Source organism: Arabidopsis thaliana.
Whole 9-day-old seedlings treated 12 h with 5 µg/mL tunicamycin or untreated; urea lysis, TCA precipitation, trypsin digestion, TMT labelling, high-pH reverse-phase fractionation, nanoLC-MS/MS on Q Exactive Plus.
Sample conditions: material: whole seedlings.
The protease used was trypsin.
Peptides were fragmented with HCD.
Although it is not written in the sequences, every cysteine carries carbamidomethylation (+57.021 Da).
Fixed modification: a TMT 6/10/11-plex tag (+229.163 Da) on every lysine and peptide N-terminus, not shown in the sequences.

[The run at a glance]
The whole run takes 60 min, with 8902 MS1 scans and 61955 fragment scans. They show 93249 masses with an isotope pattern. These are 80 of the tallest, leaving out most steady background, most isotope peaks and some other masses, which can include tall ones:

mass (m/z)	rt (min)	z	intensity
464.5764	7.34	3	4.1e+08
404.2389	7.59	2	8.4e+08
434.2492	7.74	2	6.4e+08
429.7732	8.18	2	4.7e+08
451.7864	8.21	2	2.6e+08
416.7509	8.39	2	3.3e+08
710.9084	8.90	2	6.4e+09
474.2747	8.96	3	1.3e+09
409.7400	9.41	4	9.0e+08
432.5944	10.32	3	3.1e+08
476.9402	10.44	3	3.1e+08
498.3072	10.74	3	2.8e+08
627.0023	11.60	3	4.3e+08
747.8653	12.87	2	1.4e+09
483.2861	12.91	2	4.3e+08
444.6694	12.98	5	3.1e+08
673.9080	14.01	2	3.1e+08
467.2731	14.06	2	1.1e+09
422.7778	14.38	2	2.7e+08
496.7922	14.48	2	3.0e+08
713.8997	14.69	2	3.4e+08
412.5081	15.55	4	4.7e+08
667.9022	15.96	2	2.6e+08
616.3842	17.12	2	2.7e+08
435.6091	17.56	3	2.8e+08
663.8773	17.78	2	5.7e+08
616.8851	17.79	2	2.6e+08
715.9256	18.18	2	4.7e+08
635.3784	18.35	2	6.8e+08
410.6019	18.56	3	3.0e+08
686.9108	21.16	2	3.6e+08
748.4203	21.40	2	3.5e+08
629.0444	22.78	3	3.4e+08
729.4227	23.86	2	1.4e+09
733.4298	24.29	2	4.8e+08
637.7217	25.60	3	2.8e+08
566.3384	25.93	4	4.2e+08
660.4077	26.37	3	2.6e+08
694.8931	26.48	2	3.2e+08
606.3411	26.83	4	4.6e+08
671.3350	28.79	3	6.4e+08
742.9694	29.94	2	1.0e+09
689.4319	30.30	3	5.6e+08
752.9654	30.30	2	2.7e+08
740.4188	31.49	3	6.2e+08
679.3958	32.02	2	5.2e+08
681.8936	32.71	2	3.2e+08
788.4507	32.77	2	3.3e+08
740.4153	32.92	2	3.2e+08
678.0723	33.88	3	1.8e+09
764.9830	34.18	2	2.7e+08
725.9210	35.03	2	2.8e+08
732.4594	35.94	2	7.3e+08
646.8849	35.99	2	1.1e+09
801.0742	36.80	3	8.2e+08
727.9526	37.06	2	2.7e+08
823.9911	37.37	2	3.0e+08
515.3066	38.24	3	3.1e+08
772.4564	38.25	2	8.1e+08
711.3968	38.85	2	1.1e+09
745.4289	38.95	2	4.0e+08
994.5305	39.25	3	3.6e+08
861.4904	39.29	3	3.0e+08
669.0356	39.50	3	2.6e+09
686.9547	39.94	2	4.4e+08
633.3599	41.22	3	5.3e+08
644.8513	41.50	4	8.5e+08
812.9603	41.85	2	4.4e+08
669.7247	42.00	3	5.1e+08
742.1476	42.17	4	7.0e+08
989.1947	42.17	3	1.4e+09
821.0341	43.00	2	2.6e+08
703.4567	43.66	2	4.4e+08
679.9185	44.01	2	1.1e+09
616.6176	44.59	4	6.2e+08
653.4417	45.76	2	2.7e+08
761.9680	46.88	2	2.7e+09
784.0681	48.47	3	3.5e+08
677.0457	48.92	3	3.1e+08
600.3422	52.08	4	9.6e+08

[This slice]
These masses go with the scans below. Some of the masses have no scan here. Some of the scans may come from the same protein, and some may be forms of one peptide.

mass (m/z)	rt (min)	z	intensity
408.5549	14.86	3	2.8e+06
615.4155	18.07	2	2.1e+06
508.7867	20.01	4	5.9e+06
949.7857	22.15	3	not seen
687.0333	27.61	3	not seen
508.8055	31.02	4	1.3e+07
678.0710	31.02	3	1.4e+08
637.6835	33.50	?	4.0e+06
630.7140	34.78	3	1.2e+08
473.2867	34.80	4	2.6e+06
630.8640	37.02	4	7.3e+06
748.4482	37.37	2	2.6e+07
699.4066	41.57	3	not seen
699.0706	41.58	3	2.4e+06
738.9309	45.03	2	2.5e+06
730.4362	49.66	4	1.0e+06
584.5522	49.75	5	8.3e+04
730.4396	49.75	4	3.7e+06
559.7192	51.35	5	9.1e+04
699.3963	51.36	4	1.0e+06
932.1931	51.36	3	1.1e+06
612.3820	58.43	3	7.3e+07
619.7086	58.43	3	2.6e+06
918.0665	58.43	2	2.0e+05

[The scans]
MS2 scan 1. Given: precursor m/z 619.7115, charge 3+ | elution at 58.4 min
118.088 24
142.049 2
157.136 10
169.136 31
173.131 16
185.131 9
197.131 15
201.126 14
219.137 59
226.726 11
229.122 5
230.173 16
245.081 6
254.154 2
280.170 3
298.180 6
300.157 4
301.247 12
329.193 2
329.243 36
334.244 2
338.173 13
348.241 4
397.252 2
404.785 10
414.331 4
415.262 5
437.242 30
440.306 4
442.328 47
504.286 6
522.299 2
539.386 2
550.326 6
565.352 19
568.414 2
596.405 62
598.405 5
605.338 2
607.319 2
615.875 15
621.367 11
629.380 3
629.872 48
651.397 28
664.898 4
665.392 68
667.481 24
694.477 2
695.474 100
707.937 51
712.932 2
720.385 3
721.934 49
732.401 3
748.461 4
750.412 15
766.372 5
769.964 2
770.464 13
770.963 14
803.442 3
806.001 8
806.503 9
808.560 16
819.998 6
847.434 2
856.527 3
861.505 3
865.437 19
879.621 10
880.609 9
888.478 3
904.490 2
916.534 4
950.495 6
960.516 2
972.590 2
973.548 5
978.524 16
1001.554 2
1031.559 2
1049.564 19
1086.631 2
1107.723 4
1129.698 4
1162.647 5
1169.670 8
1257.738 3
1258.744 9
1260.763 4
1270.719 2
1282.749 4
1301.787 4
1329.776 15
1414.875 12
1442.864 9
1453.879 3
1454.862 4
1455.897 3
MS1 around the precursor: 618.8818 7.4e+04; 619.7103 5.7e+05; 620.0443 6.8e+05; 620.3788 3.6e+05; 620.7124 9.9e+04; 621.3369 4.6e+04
Fragment matches: y1 (118.088), internal IA-CO (157.136), internal PV-CO (169.136), internal IA (185.131), internal PV (197.131), y2-H2O (201.126), y2 (219.137), tag ion (230.173), internal PGV (254.154), internal PVT-H2O (280.170), internal PVT (298.180), a1 (301.247), b1 (329.243), y4-H2O (397.252), a2 (414.331), y4 (415.262), b2 (442.328), b3 (539.386), a4 (568.414), b4 (596.405), a5 (667.481), b5 (695.474), b6 (808.560), y8-H2O (847.434), y8 (865.437), y9-H2O (960.516), y9 (978.524), y10-H2O (1031.559), y10 (1049.564), b9 (1129.698), y11 (1162.647), b10 (1258.744), a11 (1301.787), b11 (1329.776), a12 (1414.875), b12 (1442.864)
Proposed peptide: VLPGVIALDEAIPVTV + a sodium ion in place of a proton (+21.982 Da) (site open) (highly likely)

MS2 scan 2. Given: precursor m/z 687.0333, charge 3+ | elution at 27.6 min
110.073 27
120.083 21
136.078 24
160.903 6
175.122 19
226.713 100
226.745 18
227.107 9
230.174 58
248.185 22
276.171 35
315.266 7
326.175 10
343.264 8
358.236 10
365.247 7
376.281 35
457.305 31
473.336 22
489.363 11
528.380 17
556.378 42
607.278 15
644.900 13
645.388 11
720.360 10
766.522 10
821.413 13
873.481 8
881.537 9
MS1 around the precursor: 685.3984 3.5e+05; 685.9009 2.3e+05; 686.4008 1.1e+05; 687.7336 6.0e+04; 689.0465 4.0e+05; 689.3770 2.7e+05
Fragment matches: y1 (175.122), tag ion (230.174), y2 (276.171), a1 (315.266), internal PLD (326.175), b1 (343.264), b2 (457.305), a3 (528.380), b3 (556.378), y5 (607.278), y6 (720.360), b5 (766.522), y7 (821.413), b6 (881.537)
Proposed peptide: LNVPLDDNQTITDDTR (almost certain)

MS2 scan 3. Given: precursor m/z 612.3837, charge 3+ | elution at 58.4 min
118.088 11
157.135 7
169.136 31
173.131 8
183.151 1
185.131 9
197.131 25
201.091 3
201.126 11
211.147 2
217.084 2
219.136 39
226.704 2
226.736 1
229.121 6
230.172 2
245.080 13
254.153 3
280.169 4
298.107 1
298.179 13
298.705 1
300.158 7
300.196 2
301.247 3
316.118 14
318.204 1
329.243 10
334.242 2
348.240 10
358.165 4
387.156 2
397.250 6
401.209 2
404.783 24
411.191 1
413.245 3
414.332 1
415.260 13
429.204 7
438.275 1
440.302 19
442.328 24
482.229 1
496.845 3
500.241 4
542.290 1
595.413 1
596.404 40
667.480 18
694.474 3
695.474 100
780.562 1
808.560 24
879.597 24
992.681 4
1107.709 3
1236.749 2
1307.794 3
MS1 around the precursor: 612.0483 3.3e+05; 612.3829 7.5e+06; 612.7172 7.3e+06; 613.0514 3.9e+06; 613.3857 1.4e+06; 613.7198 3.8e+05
Relative to scan 1, this peptide measures about 21.98 Da lighter. Shared peaks include that scan's b1, b2, b4, b5, b6, y1, y2 and y4. Shifted by that mass: scan 1's b9 to 1107.709, b10 to 1236.749, b11 to 1307.794.
Fragment matches: y1 (118.088), internal IA-CO (157.135), internal PV-CO (169.136), internal LP-CO (183.151), internal IA (185.131), internal PV (197.131), internal EA (201.091), y2-H2O (201.126), internal LP (211.147), internal DE-CO (217.084), y2 (219.136), internal LD (229.121), tag ion (230.172), internal DE (245.080), internal PGV (254.153), internal PVT-H2O (280.169), internal DEA-H2O (298.107), internal PVT (298.179), internal ALD (300.158), y3-H2O (300.196), a1 (301.247), internal DEA (316.118), y3 (318.204), b1 (329.243), internal LDE (358.165), y4-H2O (397.250), internal IALD (413.245), a2 (414.332), y4 (415.260), internal ALDE (429.204), internal PGVIA (438.275), b2 (442.328), b4 (596.404), a5 (667.480), b5 (695.474), a6 (780.562), b6 (808.560), b7 (879.597), b8 (992.681), b9 (1107.709), b10 (1236.749), b11 (1307.794)
Proposed peptide: VLPGVIALDEAIPVTV (almost certain)

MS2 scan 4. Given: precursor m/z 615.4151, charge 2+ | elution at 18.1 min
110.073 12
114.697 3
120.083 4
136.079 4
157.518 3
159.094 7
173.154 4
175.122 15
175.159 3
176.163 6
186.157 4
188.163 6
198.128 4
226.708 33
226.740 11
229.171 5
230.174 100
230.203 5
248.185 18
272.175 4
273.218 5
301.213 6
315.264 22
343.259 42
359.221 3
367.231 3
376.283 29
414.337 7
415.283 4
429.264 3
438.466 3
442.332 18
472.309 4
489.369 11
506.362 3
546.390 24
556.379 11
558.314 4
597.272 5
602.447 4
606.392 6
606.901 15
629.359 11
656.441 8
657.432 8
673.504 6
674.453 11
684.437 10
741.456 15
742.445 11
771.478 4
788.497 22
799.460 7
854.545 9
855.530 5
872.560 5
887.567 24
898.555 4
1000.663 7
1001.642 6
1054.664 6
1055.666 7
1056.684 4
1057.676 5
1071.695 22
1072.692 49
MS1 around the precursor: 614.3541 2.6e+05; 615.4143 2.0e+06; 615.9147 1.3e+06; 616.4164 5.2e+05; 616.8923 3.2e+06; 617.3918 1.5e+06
Fragment matches: tag ion (230.174), a1 (315.264), b1 (343.259), y1 (376.283), a2 (414.337), b2 (442.332), y2 (489.369), y3 (546.390), b3 (556.379), p-NH3++ (606.901), y4-H2O (656.441), y4-NH3 (657.432), y4 (674.453), b4 (684.437), b5 (741.456), y5-NH3 (771.478), y5 (788.497), b6 (854.545), y6 (887.567)
Proposed peptide: LVNQGLK (highly likely)

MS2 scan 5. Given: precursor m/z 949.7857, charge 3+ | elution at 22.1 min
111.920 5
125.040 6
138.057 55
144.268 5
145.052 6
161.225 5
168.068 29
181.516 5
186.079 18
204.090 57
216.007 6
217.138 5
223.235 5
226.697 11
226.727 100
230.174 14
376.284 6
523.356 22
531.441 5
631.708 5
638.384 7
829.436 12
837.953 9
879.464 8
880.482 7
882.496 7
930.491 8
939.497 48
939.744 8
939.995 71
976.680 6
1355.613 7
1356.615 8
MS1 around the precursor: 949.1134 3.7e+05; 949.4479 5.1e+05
Fragment matches: no assignments
Proposed peptide: unknown

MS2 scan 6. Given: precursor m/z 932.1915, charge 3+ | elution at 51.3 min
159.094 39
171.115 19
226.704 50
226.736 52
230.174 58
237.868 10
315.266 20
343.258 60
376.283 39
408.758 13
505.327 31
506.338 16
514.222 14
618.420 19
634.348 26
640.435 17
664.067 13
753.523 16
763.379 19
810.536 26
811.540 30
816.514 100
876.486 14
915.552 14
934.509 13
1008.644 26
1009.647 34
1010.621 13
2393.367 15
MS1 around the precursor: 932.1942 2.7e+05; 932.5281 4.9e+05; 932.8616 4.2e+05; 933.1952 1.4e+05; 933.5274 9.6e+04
Fragment matches: immonium W (159.094), internal LG (171.115), tag ion (230.174), a1 (315.266), b1 (343.258), y1 (376.283), y5++ (408.758), y2 (505.327), y2 iso1 (506.338), internal PSVDD (514.222), y3 (618.420), b4 (640.435), b5 (753.523), b6 (810.536), y5 (816.514), b8 (1008.644)
Proposed peptide: IPLSLGPTPSVDDWGDVPTLEK (highly likely)

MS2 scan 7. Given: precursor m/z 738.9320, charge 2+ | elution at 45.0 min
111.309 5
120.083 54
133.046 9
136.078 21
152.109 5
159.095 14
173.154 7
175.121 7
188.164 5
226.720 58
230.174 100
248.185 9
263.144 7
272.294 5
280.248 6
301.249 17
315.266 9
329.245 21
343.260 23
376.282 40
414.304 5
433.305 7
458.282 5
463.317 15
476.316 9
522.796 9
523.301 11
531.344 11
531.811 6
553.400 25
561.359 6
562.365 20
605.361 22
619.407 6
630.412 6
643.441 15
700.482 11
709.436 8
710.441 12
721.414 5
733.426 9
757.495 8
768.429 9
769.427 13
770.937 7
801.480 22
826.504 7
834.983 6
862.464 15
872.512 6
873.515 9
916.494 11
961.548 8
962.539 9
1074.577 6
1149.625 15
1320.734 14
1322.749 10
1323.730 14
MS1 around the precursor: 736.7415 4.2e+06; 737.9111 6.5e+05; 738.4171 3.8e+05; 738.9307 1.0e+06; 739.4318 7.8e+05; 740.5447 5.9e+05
Fragment matches: immonium F (120.083), immonium Y (136.078), immonium W (159.095), tag ion (230.174), a1 (301.249), b1 (329.245), y1 (376.282), b2 (476.316), y2 (562.365), b3 (605.361), y3 (709.436), b4 (768.429)
Proposed peptide: VFEYFWK (almost certain)

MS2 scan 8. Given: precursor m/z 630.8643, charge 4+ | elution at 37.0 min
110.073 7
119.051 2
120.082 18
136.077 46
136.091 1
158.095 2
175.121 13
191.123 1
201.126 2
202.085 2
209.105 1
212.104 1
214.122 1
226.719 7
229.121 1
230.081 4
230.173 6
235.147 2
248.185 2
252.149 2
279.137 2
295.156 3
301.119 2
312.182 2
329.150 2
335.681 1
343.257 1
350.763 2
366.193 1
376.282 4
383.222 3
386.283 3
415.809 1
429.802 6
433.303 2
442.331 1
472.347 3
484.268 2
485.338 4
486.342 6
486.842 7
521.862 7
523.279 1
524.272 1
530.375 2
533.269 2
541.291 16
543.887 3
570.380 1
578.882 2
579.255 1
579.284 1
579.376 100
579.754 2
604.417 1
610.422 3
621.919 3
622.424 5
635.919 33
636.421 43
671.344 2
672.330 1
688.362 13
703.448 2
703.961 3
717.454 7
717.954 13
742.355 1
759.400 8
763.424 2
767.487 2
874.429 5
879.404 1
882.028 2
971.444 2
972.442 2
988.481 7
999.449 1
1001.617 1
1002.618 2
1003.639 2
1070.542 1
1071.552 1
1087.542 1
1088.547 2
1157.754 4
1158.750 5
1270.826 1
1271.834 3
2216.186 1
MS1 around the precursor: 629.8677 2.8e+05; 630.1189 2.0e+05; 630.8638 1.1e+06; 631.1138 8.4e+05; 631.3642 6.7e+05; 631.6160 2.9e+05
Fragment matches: immonium H (110.073), immonium F (120.082), immonium Y (136.077), y1-NH3 (158.095), y1 (175.121), internal SL (201.126), internal ND-CO (202.085), internal AH (209.105), internal VN (214.122), internal DL (229.121), internal ND (230.081), tag ion (230.173), y2-NH3 (295.156), internal NDA (301.119), y2 (312.182), internal VND (329.150), y6-H2O++ (335.681), b2++ (350.763), y3-NH3 (366.193), y3 (383.222), b3++ (386.283), b4++ (429.802), y4 (484.268), b5++ (486.342), b5++ iso1 (486.842), b6++ (521.862), y5-H2O (523.279), y5 (541.291), b7++ (579.376), b8++ (635.919), b8++ iso1 (636.421), y6 (688.362), b9++ (717.454), y7 (759.400), y8 (874.429), y9-NH3 (971.444), y9-NH3 iso1 (972.442), y9 (988.481), y10 (1087.542), b7 (1157.754), b7 iso1 (1158.750), b8 (1270.826)
Proposed peptide: KLASLADLYVNDAFGTAHR (almost certain)

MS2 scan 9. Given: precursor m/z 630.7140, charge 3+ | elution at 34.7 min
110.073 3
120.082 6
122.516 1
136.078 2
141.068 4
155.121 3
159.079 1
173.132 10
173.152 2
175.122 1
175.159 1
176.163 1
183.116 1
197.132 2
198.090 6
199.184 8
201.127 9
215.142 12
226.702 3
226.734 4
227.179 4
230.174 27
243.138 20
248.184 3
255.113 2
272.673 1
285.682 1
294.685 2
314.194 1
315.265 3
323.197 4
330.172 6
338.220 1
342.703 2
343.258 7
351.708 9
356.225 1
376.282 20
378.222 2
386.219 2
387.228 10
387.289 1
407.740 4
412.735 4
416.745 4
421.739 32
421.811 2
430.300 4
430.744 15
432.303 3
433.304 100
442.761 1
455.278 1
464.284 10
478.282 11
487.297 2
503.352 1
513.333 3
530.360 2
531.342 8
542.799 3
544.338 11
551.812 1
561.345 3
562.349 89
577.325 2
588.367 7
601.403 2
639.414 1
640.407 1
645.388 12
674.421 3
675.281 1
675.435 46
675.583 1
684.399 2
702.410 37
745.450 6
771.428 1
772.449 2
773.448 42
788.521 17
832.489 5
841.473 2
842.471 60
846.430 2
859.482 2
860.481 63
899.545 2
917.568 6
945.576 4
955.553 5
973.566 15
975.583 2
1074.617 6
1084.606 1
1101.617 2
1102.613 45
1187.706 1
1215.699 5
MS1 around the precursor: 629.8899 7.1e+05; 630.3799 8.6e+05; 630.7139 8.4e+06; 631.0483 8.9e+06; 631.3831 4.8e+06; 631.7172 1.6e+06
Fragment matches: internal TG-H2O (141.068), internal TG (159.079), internal SL-CO (173.132), internal SL-H2O (183.116), internal LL-CO (199.184), internal SL (201.127), internal LE-CO (215.142), internal LL (227.179), tag ion (230.174), internal LE (243.138), y3-H2O++ (272.673), a1 (315.265), internal SLE (330.172), y4++ (338.220), b1 (343.258), internal LEL (356.225), y1 (376.282), y2 (433.304), a3 (503.352), b3-H2O (513.333), b3 (531.342), y3-H2O (544.338), y3 (562.349), b4 (588.367), b5 (645.388), a6 (674.421), y4 (675.435), b6-H2O (684.399), b6 (702.410), a7 (745.450), b7 (773.448), y5 (788.521), a8 (832.489), b8-H2O (842.471), b8 (860.481), y6 (917.568), p++ (945.576), b9-H2O (955.553), b9 (973.566), a10 (1074.617), b10-H2O (1084.606), b10 (1102.613), a11 (1187.706), b11 (1215.699)
Proposed peptide: ISTGGGASLELLEGK (almost certain)

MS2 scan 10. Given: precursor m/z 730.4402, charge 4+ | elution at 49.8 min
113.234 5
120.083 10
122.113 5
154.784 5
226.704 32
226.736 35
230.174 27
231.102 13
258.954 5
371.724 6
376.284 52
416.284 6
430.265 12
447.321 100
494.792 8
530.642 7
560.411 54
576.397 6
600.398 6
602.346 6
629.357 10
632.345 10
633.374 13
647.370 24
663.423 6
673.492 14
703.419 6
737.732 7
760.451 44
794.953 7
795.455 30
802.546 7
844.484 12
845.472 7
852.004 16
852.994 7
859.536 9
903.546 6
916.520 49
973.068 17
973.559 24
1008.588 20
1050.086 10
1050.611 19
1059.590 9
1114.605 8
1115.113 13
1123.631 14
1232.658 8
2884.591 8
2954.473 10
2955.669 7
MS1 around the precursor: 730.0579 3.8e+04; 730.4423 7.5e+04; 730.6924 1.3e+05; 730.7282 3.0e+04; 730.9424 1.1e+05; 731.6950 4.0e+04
Fragment matches: tag ion (230.174), internal TE (231.102), y1 (376.284), b2 (416.284), y2 (447.321), y3 (560.411), internal KLE (600.398), internal EDK (602.346), b5-H2O (629.357), b5 (647.370), y4 (673.492), b6 (760.451), b11++ (795.455), y5 (802.546), b12++ (852.004), b7 (859.536), b13++ (916.520), b14++ (973.068), b14++ iso1 (973.559), b15++ (1008.588), b16-H2O++ (1050.086), b16-NH3++ (1050.611), b17-H2O++ (1114.605), b17-NH3++ (1115.113), b17++ (1123.631), b10 (1232.658)
Proposed peptide: SVGSSLVEEDKLELATELLAK (almost certain)

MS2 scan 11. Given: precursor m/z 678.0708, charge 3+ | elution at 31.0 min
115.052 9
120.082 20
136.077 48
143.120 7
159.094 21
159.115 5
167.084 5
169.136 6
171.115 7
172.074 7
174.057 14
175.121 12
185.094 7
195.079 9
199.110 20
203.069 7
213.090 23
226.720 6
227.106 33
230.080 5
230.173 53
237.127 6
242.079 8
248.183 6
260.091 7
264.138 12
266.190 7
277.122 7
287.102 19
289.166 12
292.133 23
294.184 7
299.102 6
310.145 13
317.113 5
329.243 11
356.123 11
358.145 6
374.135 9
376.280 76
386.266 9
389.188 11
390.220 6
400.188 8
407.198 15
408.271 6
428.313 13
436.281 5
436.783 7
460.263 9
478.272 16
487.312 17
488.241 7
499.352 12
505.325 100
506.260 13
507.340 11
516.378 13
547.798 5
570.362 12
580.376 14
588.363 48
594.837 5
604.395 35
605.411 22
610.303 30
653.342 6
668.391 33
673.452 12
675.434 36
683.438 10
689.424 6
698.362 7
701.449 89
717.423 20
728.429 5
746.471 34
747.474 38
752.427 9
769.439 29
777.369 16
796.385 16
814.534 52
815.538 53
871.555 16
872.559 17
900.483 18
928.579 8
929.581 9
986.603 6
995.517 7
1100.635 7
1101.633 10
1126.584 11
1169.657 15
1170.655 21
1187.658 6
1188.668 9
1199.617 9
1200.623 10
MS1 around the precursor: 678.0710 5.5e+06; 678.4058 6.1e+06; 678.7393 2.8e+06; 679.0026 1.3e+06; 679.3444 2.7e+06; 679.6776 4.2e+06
Fragment matches: internal GGG (172.074), internal GGD (230.080), tag ion (230.173), internal GDS-H2O (242.079), internal GDS (260.091), internal GGGD (287.102), y3-NH3++ (294.184), internal GGDS (317.113), y1 (376.280), b2 (386.266), b3 (487.312), y2 (505.325), b4 (588.363), y3 (604.395), a5 (673.452), y4 (675.434), b5-H2O (683.438), b5 (701.449), y5 (746.471), b6 (814.534), b6 iso1 (815.538), b7 (871.555), b7 iso1 (872.559), b8 (928.579), b8 iso1 (929.581), b10 (1100.635), b10 iso1 (1101.633), b11-H2O (1169.657), b11-H2O iso1 (1170.655), b11 (1187.658)
Proposed peptide: GVTTIIGGGDSVAAVEK (almost certain)

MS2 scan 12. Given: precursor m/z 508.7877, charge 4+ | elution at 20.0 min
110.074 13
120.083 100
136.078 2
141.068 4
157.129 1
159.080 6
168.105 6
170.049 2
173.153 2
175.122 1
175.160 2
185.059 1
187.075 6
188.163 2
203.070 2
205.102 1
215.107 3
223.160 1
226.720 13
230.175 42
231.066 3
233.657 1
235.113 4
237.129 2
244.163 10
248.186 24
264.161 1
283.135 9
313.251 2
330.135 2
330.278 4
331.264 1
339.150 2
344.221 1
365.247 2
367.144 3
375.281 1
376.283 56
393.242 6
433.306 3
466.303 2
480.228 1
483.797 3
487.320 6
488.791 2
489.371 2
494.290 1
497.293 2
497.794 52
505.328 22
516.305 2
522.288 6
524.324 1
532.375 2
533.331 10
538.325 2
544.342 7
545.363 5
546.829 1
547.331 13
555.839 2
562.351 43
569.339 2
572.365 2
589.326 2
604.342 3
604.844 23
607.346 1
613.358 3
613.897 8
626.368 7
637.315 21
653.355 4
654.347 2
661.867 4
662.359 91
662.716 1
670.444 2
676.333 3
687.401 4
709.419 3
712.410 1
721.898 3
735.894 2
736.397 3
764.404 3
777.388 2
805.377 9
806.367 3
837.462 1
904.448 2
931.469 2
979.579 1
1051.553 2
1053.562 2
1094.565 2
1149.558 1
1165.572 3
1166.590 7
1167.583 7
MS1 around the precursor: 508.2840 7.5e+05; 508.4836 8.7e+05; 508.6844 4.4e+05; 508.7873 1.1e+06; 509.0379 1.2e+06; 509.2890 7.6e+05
Fragment matches: immonium F (120.083), immonium Y (136.078), internal GE-CO (159.080), internal GE (187.075), internal DD-CO (203.070), internal FG (205.102), internal VD (215.107), tag ion (230.175), internal DD (231.066), y2-H2O++ (244.163), internal VDD (330.135), a1 (365.247), y1 (376.283), b1 (393.242), y2-H2O (487.320), b4-H2O++ (488.791), a2 (494.290), b4++ (497.794), y2 (505.328), b2 (522.288), b5-H2O++ (538.325), y3-H2O (544.342), b5++ (547.331), y3 (562.351), internal DKV (572.365), b6++ (604.844), b3 (637.315), b7-H2O++ (653.355), b7++ (662.359), internal DKVD (687.401), y4 (709.419), b8++ (735.894), b8++ iso1 (736.397), b9++ (764.404)
Proposed peptide: YEDKVDDFGEK (almost certain)

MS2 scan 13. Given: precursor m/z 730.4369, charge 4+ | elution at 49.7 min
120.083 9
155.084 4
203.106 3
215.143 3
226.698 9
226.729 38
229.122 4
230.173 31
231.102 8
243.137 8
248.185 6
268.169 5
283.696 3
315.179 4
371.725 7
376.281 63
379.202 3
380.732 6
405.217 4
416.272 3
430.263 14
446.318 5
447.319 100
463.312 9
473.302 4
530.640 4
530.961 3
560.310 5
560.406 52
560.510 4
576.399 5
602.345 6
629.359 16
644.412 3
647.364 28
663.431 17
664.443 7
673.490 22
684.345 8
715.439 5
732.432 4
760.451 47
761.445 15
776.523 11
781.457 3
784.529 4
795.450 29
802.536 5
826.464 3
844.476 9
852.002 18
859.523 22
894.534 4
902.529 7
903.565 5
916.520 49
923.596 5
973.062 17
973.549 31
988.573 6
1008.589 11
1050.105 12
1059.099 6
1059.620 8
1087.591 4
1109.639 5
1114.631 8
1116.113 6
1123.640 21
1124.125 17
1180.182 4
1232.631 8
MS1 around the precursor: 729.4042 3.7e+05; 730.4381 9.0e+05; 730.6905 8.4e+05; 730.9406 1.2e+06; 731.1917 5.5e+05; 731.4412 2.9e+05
The same precursor as scan 10 and at about the same time. The peaks in common include that scan's b14++, b15++, b17++, y1, y2, y3, y4 and y5.
Fragment matches: internal TE-CO (203.106), internal LE-CO (215.143), internal VE (229.122), tag ion (230.173), internal TE (231.102), internal LE (243.137), y1 (376.281), b2 (416.272), y2 (447.319), b3 (473.302), y3 (560.406), internal EDK (602.345), b5-H2O (629.359), y13+++ (644.412), b5 (647.364), y4 (673.490), internal EDKL (715.439), b6 (760.451), b6 iso1 (761.445), y5-H2O (784.529), b11++ (795.450), y5 (802.536), b12++ (852.002), b7 (859.523), y6 (903.565), b13++ (916.520), b14++ (973.062), b14++ iso1 (973.549), b8 (988.573), b15++ (1008.589), b16-H2O++ (1050.105), b16++ (1059.099), b17-H2O++ (1114.631), b17++ (1123.640), b17++ iso1 (1124.125), b18++ (1180.182), b10 (1232.631)
Proposed peptide: SVGSSLVEEDKLELATELLAK (almost certain)

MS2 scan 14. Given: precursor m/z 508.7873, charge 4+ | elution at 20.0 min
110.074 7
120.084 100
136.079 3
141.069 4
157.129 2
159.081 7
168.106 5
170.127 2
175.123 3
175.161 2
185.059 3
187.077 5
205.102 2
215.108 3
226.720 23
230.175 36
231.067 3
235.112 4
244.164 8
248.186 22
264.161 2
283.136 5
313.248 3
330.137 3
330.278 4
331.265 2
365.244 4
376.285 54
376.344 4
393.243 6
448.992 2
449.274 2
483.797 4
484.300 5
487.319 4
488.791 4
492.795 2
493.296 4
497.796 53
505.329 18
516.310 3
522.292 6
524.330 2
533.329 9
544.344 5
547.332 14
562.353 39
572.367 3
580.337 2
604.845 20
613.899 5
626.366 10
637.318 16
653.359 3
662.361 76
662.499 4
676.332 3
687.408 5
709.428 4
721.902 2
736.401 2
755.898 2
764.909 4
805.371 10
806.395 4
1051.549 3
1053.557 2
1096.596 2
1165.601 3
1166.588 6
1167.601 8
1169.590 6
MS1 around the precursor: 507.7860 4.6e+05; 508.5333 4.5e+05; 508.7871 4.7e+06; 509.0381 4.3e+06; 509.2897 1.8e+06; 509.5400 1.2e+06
Same precursor as scan 12 and at about the same time. Shared peaks include that scan's b4++, b5++, b6++, b7++, y1, y2, y3 and y4.
Fragment matches: immonium F (120.084), immonium Y (136.079), internal GE-CO (159.081), internal GE (187.077), internal FG (205.102), internal VD (215.108), tag ion (230.175), internal DD (231.067), y2-H2O++ (244.164), internal VDD (330.137), a1 (365.244), y1 (376.285), b1 (393.243), y2-H2O (487.319), b4-H2O++ (488.791), b4++ (497.796), y2 (505.329), b2 (522.292), y3-H2O (544.344), b5++ (547.332), y3 (562.353), internal DKV (572.367), b6++ (604.845), b3 (637.318), b7-H2O++ (653.359), b7++ (662.361), internal DKVD (687.408), y4 (709.428), b9-NH3++ (755.898)
Proposed peptide: YEDKVDDFGEK (almost certain)

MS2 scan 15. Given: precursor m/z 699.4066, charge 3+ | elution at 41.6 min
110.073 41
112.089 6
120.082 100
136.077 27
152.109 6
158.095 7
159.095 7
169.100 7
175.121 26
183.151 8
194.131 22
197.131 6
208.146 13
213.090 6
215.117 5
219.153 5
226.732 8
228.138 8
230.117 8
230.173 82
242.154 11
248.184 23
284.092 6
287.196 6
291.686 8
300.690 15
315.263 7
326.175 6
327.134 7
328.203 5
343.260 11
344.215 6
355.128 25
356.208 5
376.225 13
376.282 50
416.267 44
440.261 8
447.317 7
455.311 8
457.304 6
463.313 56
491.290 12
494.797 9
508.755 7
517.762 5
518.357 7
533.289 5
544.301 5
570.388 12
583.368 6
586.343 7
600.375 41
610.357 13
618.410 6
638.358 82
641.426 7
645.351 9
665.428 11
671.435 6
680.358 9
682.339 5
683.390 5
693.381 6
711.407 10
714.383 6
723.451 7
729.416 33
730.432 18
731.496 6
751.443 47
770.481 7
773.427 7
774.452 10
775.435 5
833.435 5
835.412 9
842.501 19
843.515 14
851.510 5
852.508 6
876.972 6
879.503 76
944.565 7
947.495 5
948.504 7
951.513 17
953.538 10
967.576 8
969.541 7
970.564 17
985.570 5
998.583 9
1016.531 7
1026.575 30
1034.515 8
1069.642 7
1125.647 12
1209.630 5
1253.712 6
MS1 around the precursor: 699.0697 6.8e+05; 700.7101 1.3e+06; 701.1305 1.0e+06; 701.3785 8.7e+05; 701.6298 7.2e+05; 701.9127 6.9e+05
Fragment matches: immonium H (110.073), immonium F (120.082), internal VQ (228.138), tag ion (230.173), internal IQ (242.154), b1 (287.196), y3-H2O++ (291.686), y3++ (300.690), y4-H2O++ (356.208), y1 (376.282), y2 (463.313), b3 (491.290), y3 (600.375), a4 (610.357), b4 (638.358), y4-H2O (711.407), a5 (723.451), y4 (729.416), b5 (751.443), y5 (842.501), y5 iso1 (843.515), a6 (851.510), a6 iso1 (852.508), b6 (879.503), y6-NH3 (953.538), y6 (970.564), a7 (998.583), b7 (1026.575), y7 (1069.642), b8 (1125.647), b9 (1253.712)
Proposed peptide: GFGFIQFVQLEHSK with an M+1 precursor (almost certain)

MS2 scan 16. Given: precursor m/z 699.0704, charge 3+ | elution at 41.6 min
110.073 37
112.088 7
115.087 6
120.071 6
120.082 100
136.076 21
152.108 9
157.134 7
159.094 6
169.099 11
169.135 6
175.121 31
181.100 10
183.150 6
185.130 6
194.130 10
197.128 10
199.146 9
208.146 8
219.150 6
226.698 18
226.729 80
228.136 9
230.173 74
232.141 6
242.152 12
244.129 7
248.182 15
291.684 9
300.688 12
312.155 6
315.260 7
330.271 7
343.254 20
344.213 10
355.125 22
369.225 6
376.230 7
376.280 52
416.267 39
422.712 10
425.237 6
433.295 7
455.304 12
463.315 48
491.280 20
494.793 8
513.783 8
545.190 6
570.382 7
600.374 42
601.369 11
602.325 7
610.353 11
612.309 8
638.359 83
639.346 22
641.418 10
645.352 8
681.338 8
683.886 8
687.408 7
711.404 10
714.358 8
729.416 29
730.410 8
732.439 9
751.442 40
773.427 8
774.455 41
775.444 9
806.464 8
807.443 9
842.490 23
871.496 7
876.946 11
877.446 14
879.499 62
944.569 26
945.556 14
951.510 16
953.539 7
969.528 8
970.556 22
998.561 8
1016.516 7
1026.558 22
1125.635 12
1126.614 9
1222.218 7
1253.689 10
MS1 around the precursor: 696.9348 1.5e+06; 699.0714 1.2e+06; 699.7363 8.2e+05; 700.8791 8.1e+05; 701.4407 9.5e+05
Fragment matches: immonium H (110.073), immonium F (120.082), internal VQ (228.136), tag ion (230.173), internal IQ (242.152), y3-H2O++ (291.684), y3++ (300.688), y1 (376.280), b2-H2O (416.267), y2 (463.315), b3 (491.280), y3 (600.374), y3 iso1 (601.369), a4 (610.353), b4 (638.359), y4-H2O (711.404), y4 (729.416), y4 iso1 (730.410), b5 (751.442), y5 (842.490), b6 (879.499), y6-NH3 (953.539), y6 (970.556), a7 (998.561), b7 (1026.558), b8 (1125.635), b9 (1253.689)
Proposed peptide: GFGFIQFVQLEHSK (almost certain)

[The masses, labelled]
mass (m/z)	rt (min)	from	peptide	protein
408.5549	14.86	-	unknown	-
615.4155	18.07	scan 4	LVNQGLK	CRYD
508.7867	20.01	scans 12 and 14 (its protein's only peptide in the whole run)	YEDKVDDFGEK	RTNLB3 (rests on one peptide)
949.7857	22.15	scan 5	unknown	-
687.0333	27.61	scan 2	LNVPLDDNQTITDDTR	PGK1
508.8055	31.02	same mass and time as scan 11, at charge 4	GVTTIIGGGDSVAAVEK	PGK1 (or a close relative)
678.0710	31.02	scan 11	GVTTIIGGGDSVAAVEK	PGK1 (or a close relative)
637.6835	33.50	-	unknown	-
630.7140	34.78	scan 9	ISTGGGASLELLEGK	PGK1 (or a close relative)
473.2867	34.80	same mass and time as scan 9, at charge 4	ISTGGGASLELLEGK	PGK1 (or a close relative)
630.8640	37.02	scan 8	KLASLADLYVNDAFGTAHR	PGK1 (or a close relative)
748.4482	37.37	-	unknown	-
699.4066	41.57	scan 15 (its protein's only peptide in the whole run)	GFGFIQFVQLEHSK with an M+1 precursor	Splicing factor-like protein (Q9FIB8) (rests on one peptide)
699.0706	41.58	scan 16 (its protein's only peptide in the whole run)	GFGFIQFVQLEHSK	Splicing factor-like protein (Q9FIB8) (rests on one peptide)
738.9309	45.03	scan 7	VFEYFWK	CRYD
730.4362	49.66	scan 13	SVGSSLVEEDKLELATELLAK	PGK1
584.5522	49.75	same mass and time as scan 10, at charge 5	SVGSSLVEEDKLELATELLAK	PGK1
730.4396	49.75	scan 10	SVGSSLVEEDKLELATELLAK	PGK1
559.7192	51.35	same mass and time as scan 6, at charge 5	IPLSLGPTPSVDDWGDVPTLEK	CRYD
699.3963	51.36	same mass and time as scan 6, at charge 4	IPLSLGPTPSVDDWGDVPTLEK	CRYD
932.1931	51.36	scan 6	IPLSLGPTPSVDDWGDVPTLEK	CRYD
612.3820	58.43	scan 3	VLPGVIALDEAIPVTV	PGK1
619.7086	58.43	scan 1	VLPGVIALDEAIPVTV plus a sodium ion in place of a proton (+21.982 Da), site not determined	PGK1
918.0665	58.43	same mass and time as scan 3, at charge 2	VLPGVIALDEAIPVTV	PGK1

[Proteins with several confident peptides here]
- Scans 1, 2, 3, 8, 9, 10, 11 and 13: 6 peptides of Phosphoglycerate kinase 1, chloroplastic (PGK1, Q9LD57). These scans cover residues 101-116, 212-230, 312-332, 425-441 and 451-481 of its 481 residues. 3 of the peptides could also come from a close relative.
- Scans 4, 6 and 7: 3 peptides of Cryptochrome DASH, chloroplastic/mitochondrial (CRYD, Q84KJ5). These scans cover residues 199-205, 257-278 and 303-309 of its 569 residues.